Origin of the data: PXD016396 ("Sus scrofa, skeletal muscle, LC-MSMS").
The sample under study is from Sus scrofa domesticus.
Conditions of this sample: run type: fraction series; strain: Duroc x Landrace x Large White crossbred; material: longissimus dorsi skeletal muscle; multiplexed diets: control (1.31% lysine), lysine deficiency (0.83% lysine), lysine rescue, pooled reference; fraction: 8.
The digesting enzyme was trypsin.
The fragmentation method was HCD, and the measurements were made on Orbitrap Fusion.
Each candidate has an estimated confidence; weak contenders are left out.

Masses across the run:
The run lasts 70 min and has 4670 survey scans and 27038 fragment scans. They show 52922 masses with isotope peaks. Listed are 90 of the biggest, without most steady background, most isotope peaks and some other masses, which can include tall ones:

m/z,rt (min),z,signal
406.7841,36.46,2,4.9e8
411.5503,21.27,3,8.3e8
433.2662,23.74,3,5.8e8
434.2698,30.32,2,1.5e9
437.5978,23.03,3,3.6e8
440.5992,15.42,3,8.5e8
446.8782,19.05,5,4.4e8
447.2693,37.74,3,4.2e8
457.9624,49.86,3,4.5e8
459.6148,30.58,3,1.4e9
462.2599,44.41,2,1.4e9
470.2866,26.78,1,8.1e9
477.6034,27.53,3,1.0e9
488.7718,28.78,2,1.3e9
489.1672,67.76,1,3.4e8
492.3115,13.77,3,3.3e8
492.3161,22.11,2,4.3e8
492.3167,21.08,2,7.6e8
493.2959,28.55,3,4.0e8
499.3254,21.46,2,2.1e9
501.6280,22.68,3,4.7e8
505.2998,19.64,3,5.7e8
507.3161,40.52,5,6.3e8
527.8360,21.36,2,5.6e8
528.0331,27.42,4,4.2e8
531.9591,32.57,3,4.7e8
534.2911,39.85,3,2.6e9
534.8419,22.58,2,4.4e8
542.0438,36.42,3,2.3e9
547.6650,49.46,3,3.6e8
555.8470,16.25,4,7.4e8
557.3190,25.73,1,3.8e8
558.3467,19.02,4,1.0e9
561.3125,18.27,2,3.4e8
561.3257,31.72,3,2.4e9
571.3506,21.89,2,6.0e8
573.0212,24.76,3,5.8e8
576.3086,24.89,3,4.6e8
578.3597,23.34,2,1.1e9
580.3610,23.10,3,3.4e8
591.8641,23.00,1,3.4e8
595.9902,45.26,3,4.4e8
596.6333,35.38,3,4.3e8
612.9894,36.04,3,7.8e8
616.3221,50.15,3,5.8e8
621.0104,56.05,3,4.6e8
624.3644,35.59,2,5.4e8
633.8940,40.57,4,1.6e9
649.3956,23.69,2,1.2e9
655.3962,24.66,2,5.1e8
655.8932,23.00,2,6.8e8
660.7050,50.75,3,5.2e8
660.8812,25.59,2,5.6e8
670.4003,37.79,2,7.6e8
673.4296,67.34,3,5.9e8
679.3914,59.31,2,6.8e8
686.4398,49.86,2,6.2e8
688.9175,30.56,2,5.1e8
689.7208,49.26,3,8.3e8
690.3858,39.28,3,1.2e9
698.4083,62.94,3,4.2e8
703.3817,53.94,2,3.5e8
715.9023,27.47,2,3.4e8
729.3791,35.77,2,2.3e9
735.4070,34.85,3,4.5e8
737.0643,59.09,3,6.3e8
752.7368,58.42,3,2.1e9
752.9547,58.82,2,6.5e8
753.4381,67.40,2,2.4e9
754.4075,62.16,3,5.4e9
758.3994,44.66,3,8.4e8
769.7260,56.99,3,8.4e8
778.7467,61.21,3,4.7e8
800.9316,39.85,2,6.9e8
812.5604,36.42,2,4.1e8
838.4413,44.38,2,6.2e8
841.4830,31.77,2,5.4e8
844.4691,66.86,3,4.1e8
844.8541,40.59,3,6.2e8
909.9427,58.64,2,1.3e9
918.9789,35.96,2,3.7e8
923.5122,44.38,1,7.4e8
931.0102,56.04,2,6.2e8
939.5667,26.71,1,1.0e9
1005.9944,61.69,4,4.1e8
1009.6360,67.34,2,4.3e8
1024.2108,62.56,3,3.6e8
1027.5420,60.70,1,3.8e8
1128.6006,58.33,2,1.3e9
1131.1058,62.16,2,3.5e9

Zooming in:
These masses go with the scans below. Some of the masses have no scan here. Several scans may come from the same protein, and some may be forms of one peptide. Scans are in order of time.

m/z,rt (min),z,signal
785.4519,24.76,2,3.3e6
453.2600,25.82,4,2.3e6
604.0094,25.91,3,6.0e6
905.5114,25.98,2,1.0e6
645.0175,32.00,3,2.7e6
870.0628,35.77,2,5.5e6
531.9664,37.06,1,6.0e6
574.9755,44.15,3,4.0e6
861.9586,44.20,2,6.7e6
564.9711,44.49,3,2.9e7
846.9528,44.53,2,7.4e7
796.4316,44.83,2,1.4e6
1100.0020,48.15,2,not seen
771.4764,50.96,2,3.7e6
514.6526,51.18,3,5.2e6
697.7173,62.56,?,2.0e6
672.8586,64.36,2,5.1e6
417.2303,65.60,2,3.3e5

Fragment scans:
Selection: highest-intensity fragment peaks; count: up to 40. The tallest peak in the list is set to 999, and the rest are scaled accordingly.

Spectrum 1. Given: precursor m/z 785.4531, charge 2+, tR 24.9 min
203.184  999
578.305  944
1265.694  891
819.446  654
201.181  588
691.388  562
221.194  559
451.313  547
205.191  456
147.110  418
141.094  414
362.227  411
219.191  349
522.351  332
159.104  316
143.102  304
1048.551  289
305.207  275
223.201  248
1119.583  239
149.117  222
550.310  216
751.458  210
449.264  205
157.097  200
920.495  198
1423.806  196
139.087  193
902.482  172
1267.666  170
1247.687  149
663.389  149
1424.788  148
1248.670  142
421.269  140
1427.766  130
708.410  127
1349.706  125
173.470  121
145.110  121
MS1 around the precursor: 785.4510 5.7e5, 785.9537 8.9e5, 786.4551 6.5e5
Candidate peptides: {"[iTRAQ8plex]-GSELQTQAK[iTRAQ8plex]": 0.99}
Protein: Apolipoprotein A-II (APOA2, A0A4X1VK69)
Annotation: b(1) = 362.227; a(2) = 421.269; b(2) = 449.264; y(1) = 451.313; y(2) = 522.351; a(3) = 550.310; b(3) = 578.305; a(4) = 663.389; b(4) = 691.388; y(4) = 751.458; b(5) = 819.446; b(6)-H2O = 902.482; b(6) = 920.495; b(7) = 1048.551; b(8) = 1119.583

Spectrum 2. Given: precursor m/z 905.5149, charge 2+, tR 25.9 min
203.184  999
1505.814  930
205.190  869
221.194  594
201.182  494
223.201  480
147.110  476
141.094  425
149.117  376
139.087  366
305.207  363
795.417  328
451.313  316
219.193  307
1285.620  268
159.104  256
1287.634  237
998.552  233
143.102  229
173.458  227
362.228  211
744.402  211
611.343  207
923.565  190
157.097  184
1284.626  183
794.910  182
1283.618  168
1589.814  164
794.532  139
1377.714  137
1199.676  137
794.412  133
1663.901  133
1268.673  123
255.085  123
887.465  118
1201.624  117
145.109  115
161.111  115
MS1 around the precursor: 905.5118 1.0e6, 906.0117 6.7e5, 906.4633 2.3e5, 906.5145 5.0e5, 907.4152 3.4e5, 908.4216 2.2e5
Candidate peptides: {"[iTRAQ8plex]-GK[iTRAQ8plex]EFEC[Carbamidomethyl]K[iTRAQ8plex]": 0.90}
Protein: a variant or close relative of IgG heavy chain (IGHG, L8B149)
Annotation: tag ion = 305.207; b(1) = 362.228; y(1) = 451.313; y(2) = 611.343; b(2) = 794.532; y(4) = 887.465; b(3) = 923.565; b(5) = 1199.676

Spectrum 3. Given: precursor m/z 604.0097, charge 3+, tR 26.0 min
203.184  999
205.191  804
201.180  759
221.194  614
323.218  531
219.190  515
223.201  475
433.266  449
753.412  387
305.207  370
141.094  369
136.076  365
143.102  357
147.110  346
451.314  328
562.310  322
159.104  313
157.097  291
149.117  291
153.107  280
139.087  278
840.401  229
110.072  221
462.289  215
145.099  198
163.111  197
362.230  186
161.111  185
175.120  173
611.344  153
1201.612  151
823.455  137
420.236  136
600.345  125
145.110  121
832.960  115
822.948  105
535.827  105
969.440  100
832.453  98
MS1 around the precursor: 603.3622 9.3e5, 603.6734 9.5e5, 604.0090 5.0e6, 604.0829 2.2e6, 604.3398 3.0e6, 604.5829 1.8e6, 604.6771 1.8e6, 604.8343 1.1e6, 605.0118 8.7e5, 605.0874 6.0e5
Same neutral mass as scan 2, at another charge and at about the same time. The peaks in common include scan 2's b(1), y(1) and y(2).
Candidate peptides: {"[iTRAQ8plex]-GK[iTRAQ8plex]EFEC[Carbamidomethyl]K[iTRAQ8plex]": 0.90}
Protein: a variant or close relative of IgG heavy chain (IGHG, L8B149)
Annotation: b(1) = 362.230; y(1) = 451.314; b(3)^2 = 462.289; b(4)^2 = 535.827; b(5)^2 = 600.345; y(2) = 611.344

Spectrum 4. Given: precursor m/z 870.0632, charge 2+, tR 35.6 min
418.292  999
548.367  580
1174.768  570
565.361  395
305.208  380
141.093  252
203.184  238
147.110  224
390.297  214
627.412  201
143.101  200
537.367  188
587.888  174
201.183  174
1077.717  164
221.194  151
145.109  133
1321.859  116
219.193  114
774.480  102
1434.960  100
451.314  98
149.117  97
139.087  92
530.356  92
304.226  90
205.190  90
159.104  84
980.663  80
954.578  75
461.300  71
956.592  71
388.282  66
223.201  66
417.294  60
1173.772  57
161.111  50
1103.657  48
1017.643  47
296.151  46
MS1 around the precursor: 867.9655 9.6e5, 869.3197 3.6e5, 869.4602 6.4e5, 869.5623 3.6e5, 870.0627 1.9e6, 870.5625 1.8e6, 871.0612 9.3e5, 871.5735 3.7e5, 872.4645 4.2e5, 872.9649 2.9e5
Candidate peptides: {"[iTRAQ8plex]-IFPPK[iTRAQ8plex]PK[iTRAQ8plex]": 0.75, "[iTRAQ8plex]-LFPPK[iTRAQ8plex]PK[iTRAQ8plex]": 0.25}
Protein: IgG heavy chain (IGHG, L8B149)
Annotation (first sequence): tag ion = 305.208; a(1) = 390.297; b(1) = 418.292; y(1) = 451.314; y(2)-H2O = 530.356; a(2) = 537.367; y(2) = 548.367; b(2) = 565.361; y(5)^2 = 587.888; internal PPK[iTRAQ8plex] = 627.412; internal FPPK[iTRAQ8plex] = 774.480; y(3) = 980.663; y(4) = 1077.717; y(5) = 1174.768

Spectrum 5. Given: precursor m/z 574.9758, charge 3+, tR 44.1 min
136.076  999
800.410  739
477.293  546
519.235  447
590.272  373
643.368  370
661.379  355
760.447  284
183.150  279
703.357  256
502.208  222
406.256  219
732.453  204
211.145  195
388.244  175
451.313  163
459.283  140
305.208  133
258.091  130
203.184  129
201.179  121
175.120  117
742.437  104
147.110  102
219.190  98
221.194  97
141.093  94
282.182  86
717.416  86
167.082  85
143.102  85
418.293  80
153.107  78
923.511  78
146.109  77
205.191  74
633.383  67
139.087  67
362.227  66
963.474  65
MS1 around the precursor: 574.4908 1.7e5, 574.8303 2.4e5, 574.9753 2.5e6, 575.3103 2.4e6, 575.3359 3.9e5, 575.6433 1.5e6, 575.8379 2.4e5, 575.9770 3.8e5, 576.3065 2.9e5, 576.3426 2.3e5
Candidate peptides: {"[iTRAQ8plex]-TAPSVYPLAPC[Carbamidomethyl]SR": 0.99}
Protein: a variant or close relative of IgG heavy chain (IGHG, L8B149)
Annotation: imm Y = 136.076; y(1) = 175.120; internal PL-CO = 183.150; internal PL = 211.145; internal PC[Carbamidomethyl] = 258.091; internal PLA = 282.182; b(1) = 406.256; b(2)-H2O = 459.283; b(2) = 477.293; y(4)-NH3 = 502.208; y(4) = 519.235; y(5) = 590.272; a(4) = 633.383; b(4)-H2O = 643.368; b(4) = 661.379; y(6) = 703.357; a(5) = 732.453; b(5)-H2O = 742.437; b(5) = 760.447; y(7) = 800.410; b(6) = 923.511; y(8) = 963.474

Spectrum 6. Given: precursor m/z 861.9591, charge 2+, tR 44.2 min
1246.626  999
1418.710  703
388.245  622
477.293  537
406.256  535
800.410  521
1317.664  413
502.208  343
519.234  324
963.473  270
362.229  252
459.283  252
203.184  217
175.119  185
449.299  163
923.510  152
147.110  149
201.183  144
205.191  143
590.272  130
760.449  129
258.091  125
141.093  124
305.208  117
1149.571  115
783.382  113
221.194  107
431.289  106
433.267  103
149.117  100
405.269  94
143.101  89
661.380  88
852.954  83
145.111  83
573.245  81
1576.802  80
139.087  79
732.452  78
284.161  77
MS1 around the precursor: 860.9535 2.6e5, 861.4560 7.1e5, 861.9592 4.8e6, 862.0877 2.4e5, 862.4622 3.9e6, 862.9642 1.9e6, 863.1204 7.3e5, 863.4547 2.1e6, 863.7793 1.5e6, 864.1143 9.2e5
The same neutral mass as scan 5, in a different charge state and at about the same time. Shared peaks include that scan's b(4), b(5), b(6), y(1), y(4), y(5), y(7) and y(8).
Candidate peptides: {"[iTRAQ8plex]-TAPSVYPLAPC[Carbamidomethyl]SR": 0.99}
Protein: a variant or close relative of IgG heavy chain (IGHG, L8B149)
Annotation: y(1) = 175.119; internal PC[Carbamidomethyl] = 258.091; internal PSV = 284.161; b(1) = 406.256; a(2) = 449.299; b(2)-H2O = 459.283; b(2) = 477.293; y(4)-NH3 = 502.208; y(4) = 519.234; y(5)-NH3 = 573.245; y(5) = 590.272; b(4) = 661.380; a(5) = 732.452; b(5) = 760.449; y(7)-NH3 = 783.382; y(7) = 800.410; prec-H2O^2 = 852.954; b(6) = 923.510; y(8) = 963.473; y(10) = 1149.571; y(11) = 1246.626; y(12) = 1317.664

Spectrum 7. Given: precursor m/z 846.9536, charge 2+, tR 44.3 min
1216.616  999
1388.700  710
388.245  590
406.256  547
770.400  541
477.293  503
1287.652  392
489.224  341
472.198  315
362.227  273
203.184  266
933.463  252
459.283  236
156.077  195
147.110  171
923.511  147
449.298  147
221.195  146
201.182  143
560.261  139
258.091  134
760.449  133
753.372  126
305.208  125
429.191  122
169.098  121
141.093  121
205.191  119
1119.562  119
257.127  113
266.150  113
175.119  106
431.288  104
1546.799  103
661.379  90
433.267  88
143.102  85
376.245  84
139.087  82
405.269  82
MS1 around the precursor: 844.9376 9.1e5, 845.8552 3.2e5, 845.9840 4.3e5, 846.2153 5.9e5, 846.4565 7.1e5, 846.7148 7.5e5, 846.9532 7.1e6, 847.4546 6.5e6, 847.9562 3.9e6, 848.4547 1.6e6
Candidate peptides: {"[iTRAQ8plex]-TAPSVYPLAPC[Carbamidomethyl]GR": 0.99}
Protein: IgG heavy chain (IGHG, L8B149)
Annotation: internal AP = 169.098; y(1) = 175.119; internal PC[Carbamidomethyl] = 258.091; b(1) = 406.256; a(2) = 449.298; b(2)-H2O = 459.283; y(4)-NH3 = 472.198; b(2) = 477.293; y(4) = 489.224; y(5) = 560.261; b(4) = 661.379; y(7)-NH3 = 753.372; b(5) = 760.449; y(7) = 770.400; b(6) = 923.511; y(8) = 933.463; y(10) = 1119.562; y(11) = 1216.616; y(12) = 1287.652

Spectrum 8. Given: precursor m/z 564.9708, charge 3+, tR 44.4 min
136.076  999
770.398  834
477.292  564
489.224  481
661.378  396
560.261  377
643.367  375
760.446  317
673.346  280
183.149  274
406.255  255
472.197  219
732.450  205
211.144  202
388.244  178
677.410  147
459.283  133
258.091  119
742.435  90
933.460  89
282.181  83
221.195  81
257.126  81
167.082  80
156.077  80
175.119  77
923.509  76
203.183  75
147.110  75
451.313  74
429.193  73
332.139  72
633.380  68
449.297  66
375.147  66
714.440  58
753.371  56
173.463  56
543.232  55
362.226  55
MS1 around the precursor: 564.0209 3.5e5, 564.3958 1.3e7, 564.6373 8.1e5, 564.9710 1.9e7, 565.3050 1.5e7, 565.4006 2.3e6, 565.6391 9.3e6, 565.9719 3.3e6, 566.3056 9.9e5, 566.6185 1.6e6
Same neutral mass as scan 7, at another charge and at about the same time. The peaks in common include scan 7's b(4), b(5), b(6), y(1), y(4), y(5), y(7) and y(8).
Candidate peptides: {"[iTRAQ8plex]-TAPSVYPLAPC[Carbamidomethyl]GR": 0.99}
Protein: IgG heavy chain (IGHG, L8B149)
Annotation: imm Y = 136.076; y(1) = 175.119; internal PL-CO = 183.149; internal PL = 211.144; internal PC[Carbamidomethyl] = 258.091; internal PLA = 282.181; y(3)-NH3 = 375.147; b(1) = 406.255; a(2) = 449.297; b(2)-H2O = 459.283; y(4)-NH3 = 472.197; b(2) = 477.292; y(4) = 489.224; y(5)-NH3 = 543.232; y(5) = 560.261; b(4)-H2O = 643.367; b(4) = 661.378; y(6) = 673.346; a(5) = 732.450; b(5)-H2O = 742.435; y(7)-NH3 = 753.371; b(5) = 760.446; y(7) = 770.398; b(6) = 923.509; y(8) = 933.460

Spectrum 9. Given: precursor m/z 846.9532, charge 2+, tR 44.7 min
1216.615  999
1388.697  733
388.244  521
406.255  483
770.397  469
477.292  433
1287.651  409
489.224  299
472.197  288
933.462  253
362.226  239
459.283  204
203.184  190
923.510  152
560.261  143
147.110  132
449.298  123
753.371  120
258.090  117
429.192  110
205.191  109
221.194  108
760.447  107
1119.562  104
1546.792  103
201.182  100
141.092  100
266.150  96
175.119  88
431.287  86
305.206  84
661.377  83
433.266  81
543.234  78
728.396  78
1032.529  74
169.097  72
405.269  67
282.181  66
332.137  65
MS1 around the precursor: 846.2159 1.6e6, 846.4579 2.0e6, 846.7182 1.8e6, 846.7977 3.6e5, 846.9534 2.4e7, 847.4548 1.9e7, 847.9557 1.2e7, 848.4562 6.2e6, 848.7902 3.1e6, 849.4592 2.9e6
Same precursor as scan 7 and at about the same time. The peaks in common include scan 7's y(1), y(4), y(5), y(7), y(8), y(10), y(11) and y(12).
Candidate peptides: {"[iTRAQ8plex]-TAPSVYPLAPC[Carbamidomethyl]GR": 0.99}
Protein: IgG heavy chain (IGHG, L8B149)
Annotation: internal AP = 169.097; y(1) = 175.119; internal PC[Carbamidomethyl] = 258.090; internal PLA = 282.181; a(2) = 449.298; b(2)-H2O = 459.283; y(4)-NH3 = 472.197; b(2) = 477.292; y(4) = 489.224; y(5)-NH3 = 543.234; y(5) = 560.261; b(4) = 661.377; y(7)-NH3 = 753.371; b(5) = 760.447; y(7) = 770.397; b(6) = 923.510; y(8) = 933.462; y(9) = 1032.529; y(10) = 1119.562; y(11) = 1216.615; y(12) = 1287.651

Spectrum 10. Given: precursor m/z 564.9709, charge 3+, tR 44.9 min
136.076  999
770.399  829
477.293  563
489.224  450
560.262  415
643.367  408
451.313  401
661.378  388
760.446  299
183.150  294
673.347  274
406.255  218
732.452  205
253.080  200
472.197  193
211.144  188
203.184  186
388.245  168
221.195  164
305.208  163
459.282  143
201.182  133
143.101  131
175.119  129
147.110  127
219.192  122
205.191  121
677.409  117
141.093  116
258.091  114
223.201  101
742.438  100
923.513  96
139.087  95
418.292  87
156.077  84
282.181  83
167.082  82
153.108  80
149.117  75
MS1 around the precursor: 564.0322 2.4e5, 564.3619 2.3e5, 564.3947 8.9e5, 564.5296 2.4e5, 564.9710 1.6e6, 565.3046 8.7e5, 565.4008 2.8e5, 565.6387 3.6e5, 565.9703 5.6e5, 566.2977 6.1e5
The same precursor as scan 8 and at about the same time. Shared peaks include scan 8's b(4), b(5), b(6), y(1), y(4), y(5), y(6) and y(7).
Candidate peptides: {"[iTRAQ8plex]-TAPSVYPLAPC[Carbamidomethyl]GR": 0.99}
Protein: IgG heavy chain (IGHG, L8B149)
Annotation: imm Y = 136.076; y(1) = 175.119; internal PL-CO = 183.150; internal PL = 211.144; internal PC[Carbamidomethyl] = 258.091; internal PLA = 282.181; b(1) = 406.255; b(2)-H2O = 459.282; y(4)-NH3 = 472.197; b(2) = 477.293; y(4) = 489.224; y(5) = 560.262; b(4)-H2O = 643.367; b(4) = 661.378; y(6) = 673.347; a(5) = 732.452; b(5)-H2O = 742.438; b(5) = 760.446; y(7) = 770.399; b(6) = 923.513

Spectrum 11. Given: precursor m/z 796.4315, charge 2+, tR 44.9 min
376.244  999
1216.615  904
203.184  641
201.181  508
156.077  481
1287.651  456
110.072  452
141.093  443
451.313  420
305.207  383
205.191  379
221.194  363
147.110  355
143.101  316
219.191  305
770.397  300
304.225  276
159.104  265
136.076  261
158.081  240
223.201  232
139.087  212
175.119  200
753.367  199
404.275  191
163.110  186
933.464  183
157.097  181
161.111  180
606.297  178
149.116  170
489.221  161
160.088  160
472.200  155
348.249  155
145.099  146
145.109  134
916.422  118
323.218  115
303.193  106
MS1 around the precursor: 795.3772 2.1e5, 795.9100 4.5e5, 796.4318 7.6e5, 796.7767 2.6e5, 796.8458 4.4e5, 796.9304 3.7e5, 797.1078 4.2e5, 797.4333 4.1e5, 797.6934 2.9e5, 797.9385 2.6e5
Against scan 8, the neutral mass is about 101.04 Da lighter. Recurring here: scan 8's y(1), y(4), y(7) and y(8). Shifted by that mass: that scan's b(2) to 376.244 (b(1) here).
Candidate peptides: {"[iTRAQ8plex]-APSVYPLAPC[Carbamidomethyl]GR": 0.80}
Protein: IgG heavy chain (IGHG, L8B149), if the peptide is right
Annotation: imm Y = 136.076; y(1) = 175.119; a(1) = 348.249; b(1) = 376.244; y(4)-NH3 = 472.200; y(4) = 489.221; y(7)-NH3 = 753.367; y(7) = 770.397; y(8)-NH3 = 916.422; y(8) = 933.464; y(11) = 1216.615

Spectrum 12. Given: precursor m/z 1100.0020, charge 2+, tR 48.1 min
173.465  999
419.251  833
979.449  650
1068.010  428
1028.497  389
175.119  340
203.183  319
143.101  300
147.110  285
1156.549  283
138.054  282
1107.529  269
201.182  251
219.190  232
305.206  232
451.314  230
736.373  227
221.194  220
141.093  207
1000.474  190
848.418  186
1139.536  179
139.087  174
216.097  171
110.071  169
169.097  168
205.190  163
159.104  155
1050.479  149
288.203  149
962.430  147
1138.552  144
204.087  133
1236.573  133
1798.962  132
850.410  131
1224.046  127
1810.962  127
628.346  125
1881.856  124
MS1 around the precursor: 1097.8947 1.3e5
Candidate peptides: {"[iTRAQ8plex]-NTSEQDQPM[Oxidation]GGWEMIR": 0.45, "[iTRAQ8plex]-NTSEQDQPMGGWEM[Oxidation]IR": 0.30}
Protein: Lamin-B1 (LMNB1, A0A4X1UHX7), if the peptide is right
Annotation (first sequence): y(1) = 175.119; y(2) = 288.203; b(1) = 419.251; b(4) = 736.373; y(7) = 848.418; b(6)-NH3 = 962.430; b(6) = 979.449; y(9)-CH4SO = 1028.497; prec-CH4SO^2 = 1068.010; b(7) = 1107.529

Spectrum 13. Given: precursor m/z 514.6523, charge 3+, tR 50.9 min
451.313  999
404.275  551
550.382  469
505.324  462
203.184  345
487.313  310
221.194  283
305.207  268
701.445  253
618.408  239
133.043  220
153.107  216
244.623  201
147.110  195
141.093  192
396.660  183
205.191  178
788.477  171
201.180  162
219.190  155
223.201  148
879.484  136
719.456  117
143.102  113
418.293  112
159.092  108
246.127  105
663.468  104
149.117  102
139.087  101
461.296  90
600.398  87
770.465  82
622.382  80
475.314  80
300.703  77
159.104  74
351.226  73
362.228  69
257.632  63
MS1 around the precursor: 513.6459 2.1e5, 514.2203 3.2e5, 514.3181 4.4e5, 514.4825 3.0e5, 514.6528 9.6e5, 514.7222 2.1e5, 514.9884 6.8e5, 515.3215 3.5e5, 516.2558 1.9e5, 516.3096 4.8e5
Candidate peptides: {"[iTRAQ8plex]-VTLTC[Carbamidomethyl]LVK[iTRAQ8plex]": 0.99}
Protein: a variant or close relative of IgG heavy chain (IGHG, L8B149)
Annotation: imm C(cam) = 133.043; b(1) = 404.275; y(1) = 451.313; b(2)-H2O = 487.313; b(2) = 505.324; y(2) = 550.382; b(3)-H2O = 600.398; b(3) = 618.408; y(3) = 663.468; b(4)-H2O = 701.445; b(4) = 719.456; b(5) = 879.484

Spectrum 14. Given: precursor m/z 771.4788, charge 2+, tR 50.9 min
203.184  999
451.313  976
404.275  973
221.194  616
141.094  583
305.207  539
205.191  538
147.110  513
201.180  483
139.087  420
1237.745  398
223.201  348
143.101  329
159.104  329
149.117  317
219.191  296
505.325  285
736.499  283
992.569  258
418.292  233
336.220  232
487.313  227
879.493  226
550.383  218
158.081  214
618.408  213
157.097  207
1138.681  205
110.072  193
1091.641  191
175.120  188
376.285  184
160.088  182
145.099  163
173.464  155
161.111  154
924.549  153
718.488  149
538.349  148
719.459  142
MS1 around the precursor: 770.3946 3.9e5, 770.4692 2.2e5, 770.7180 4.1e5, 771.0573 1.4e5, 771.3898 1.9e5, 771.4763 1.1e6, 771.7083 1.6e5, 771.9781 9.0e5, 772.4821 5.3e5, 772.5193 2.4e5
Same neutral mass as scan 13, in a different charge state and at about the same time. Recurring here: that scan's b(1), b(2), b(3), b(4), b(5), y(1) and y(2).
Candidate peptides: {"[iTRAQ8plex]-VTLTC[Carbamidomethyl]LVK[iTRAQ8plex]": 0.99}
Protein: a variant or close relative of IgG heavy chain (IGHG, L8B149)
Annotation: a(1) = 376.285; b(1) = 404.275; y(1) = 451.313; b(2)-H2O = 487.313; b(2) = 505.325; y(2) = 550.383; b(3) = 618.408; b(4) = 719.459; b(5) = 879.493; y(5) = 924.549; b(6) = 992.569; b(7) = 1091.641; y(7) = 1138.681

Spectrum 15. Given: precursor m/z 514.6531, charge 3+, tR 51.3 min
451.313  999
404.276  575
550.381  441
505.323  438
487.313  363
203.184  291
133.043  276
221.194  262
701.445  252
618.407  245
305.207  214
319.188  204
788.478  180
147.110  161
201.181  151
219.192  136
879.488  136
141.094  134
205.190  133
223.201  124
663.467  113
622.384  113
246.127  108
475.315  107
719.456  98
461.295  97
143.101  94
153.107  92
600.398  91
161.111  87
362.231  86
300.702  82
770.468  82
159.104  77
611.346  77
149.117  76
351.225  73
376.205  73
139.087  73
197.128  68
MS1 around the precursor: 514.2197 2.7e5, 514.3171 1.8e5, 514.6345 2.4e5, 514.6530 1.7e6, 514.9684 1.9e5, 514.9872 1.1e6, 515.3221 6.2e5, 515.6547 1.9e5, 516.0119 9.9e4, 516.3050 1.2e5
The same precursor as scan 13 and at about the same time. The peaks in common include that scan's b(1), b(2), b(3), b(4), b(5), y(1), y(2) and y(3).
Candidate peptides: {"[iTRAQ8plex]-VTLTC[Carbamidomethyl]LVK[iTRAQ8plex]": 0.99}
Protein: a variant or close relative of IgG heavy chain (IGHG, L8B149)
Annotation: imm C(cam) = 133.043; b(1) = 404.276; y(1) = 451.313; b(2)-H2O = 487.313; b(2) = 505.323; y(2) = 550.381; b(3)-H2O = 600.398; b(3) = 618.407; y(3) = 663.467; b(4)-H2O = 701.445; b(4) = 719.456; b(5) = 879.488

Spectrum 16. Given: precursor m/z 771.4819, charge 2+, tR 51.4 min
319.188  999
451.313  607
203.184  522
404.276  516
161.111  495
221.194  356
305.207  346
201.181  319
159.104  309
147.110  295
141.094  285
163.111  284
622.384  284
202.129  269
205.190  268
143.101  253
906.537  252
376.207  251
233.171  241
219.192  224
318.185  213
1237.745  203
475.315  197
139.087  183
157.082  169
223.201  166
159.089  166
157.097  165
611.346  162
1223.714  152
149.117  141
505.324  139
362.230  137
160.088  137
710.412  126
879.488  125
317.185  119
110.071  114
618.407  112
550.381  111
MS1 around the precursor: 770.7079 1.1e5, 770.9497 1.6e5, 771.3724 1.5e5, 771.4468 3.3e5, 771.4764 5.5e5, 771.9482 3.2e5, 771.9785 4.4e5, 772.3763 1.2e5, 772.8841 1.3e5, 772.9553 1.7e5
The same precursor as scan 14 and at about the same time. The peaks in common include scan 14's b(1), b(2), b(3), b(5), y(1) and y(2).
Candidate peptides: {"[iTRAQ8plex]-VTLTC[Carbamidomethyl]LVK[iTRAQ8plex]": 0.99}
Protein: a variant or close relative of IgG heavy chain (IGHG, L8B149)
Annotation: tag ion = 305.207; b(1) = 404.276; y(1) = 451.313; b(2) = 505.324; y(2) = 550.381; b(3) = 618.407; b(5) = 879.488; y(5)-H2O = 906.537

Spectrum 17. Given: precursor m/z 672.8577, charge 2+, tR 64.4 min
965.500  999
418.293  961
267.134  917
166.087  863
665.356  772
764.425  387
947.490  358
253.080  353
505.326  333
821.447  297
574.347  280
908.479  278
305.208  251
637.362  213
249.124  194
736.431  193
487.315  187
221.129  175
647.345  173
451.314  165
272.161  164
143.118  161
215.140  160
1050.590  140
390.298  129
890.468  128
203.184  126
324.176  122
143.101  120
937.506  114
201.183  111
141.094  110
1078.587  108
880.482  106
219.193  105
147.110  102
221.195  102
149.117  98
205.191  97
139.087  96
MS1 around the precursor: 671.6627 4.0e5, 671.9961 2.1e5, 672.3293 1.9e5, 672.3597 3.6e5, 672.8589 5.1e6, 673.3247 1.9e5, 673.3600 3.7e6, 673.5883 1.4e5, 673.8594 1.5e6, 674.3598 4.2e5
Candidate peptides: {"[iTRAQ8plex]-LSC[Carbamidomethyl]VGSGITF": 0.99}
Protein: IgG heavy chain (IGHG, L8B149)
Annotation: y(1) = 166.087; internal IT = 215.140; y(2)-H2O = 249.124; y(2) = 267.134; internal GIT = 272.161; a(1) = 390.298; b(1) = 418.293; b(2)-H2O = 487.315; b(2) = 505.326; a(3) = 637.362; b(3)-H2O = 647.345; b(3) = 665.356; a(4) = 736.431; b(4) = 764.425; b(5) = 821.447; a(6) = 880.482; b(6)-H2O = 890.468; b(6) = 908.479; a(7) = 937.506; b(7)-H2O = 947.490; b(7) = 965.500; a(8) = 1050.590; b(8) = 1078.587

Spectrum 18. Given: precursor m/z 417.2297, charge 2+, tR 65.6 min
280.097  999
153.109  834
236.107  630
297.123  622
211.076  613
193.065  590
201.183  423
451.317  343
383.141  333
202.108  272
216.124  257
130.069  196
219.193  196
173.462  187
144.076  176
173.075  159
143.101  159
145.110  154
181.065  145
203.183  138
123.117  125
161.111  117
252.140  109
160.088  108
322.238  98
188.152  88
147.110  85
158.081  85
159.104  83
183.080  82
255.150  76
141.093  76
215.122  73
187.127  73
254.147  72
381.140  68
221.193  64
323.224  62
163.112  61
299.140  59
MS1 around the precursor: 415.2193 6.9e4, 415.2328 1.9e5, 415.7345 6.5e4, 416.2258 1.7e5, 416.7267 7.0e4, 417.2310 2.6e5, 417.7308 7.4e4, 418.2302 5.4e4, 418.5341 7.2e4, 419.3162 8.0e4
Candidate peptides: no reliable match

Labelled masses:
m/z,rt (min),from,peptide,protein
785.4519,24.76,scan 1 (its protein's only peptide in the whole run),[iTRAQ8plex]-GSELQTQAK[iTRAQ8plex],APOA2 (rests on one peptide)
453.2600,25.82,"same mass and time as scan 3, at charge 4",[iTRAQ8plex]-GK[iTRAQ8plex]EFEC[Carbamidomethyl]K[iTRAQ8plex],a variant or close relative of IGHG
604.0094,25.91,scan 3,[iTRAQ8plex]-GK[iTRAQ8plex]EFEC[Carbamidomethyl]K[iTRAQ8plex],a variant or close relative of IGHG
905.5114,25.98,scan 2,[iTRAQ8plex]-GK[iTRAQ8plex]EFEC[Carbamidomethyl]K[iTRAQ8plex],a variant or close relative of IGHG
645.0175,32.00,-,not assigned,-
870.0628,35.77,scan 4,[iTRAQ8plex]-IFPPK[iTRAQ8plex]PK[iTRAQ8plex] (I or L uncertain),IGHG
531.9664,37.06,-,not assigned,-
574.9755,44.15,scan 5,[iTRAQ8plex]-TAPSVYPLAPC[Carbamidomethyl]SR,a variant or close relative of IGHG
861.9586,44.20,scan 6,[iTRAQ8plex]-TAPSVYPLAPC[Carbamidomethyl]SR,a variant or close relative of IGHG
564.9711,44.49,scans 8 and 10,[iTRAQ8plex]-TAPSVYPLAPC[Carbamidomethyl]GR,IGHG
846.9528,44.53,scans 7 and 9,[iTRAQ8plex]-TAPSVYPLAPC[Carbamidomethyl]GR,IGHG
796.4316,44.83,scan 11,[iTRAQ8plex]-APSVYPLAPC[Carbamidomethyl]GR (uncertain),"IGHG, if the peptide is right"
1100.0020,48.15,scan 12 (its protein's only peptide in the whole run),[iTRAQ8plex]-NTSEQDQPM[Oxidation]GGWEMIR (only a guess),"LMNB1, if the peptide is right (rests on one peptide)"
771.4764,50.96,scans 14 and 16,[iTRAQ8plex]-VTLTC[Carbamidomethyl]LVK[iTRAQ8plex],a variant or close relative of IGHG
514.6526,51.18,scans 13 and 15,[iTRAQ8plex]-VTLTC[Carbamidomethyl]LVK[iTRAQ8plex],a variant or close relative of IGHG
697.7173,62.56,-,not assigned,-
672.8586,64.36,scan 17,[iTRAQ8plex]-LSC[Carbamidomethyl]VGSGITF,IGHG
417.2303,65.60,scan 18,not assigned,-

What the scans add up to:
- Scans 2, 3, 4, 5, 6, 7, 8, 9, 10, 13, 14, 15, 16 and 17: 6 peptides of IgG heavy chain (IGHG, L8B149) or of its close relatives. Scan 11 may belong here too.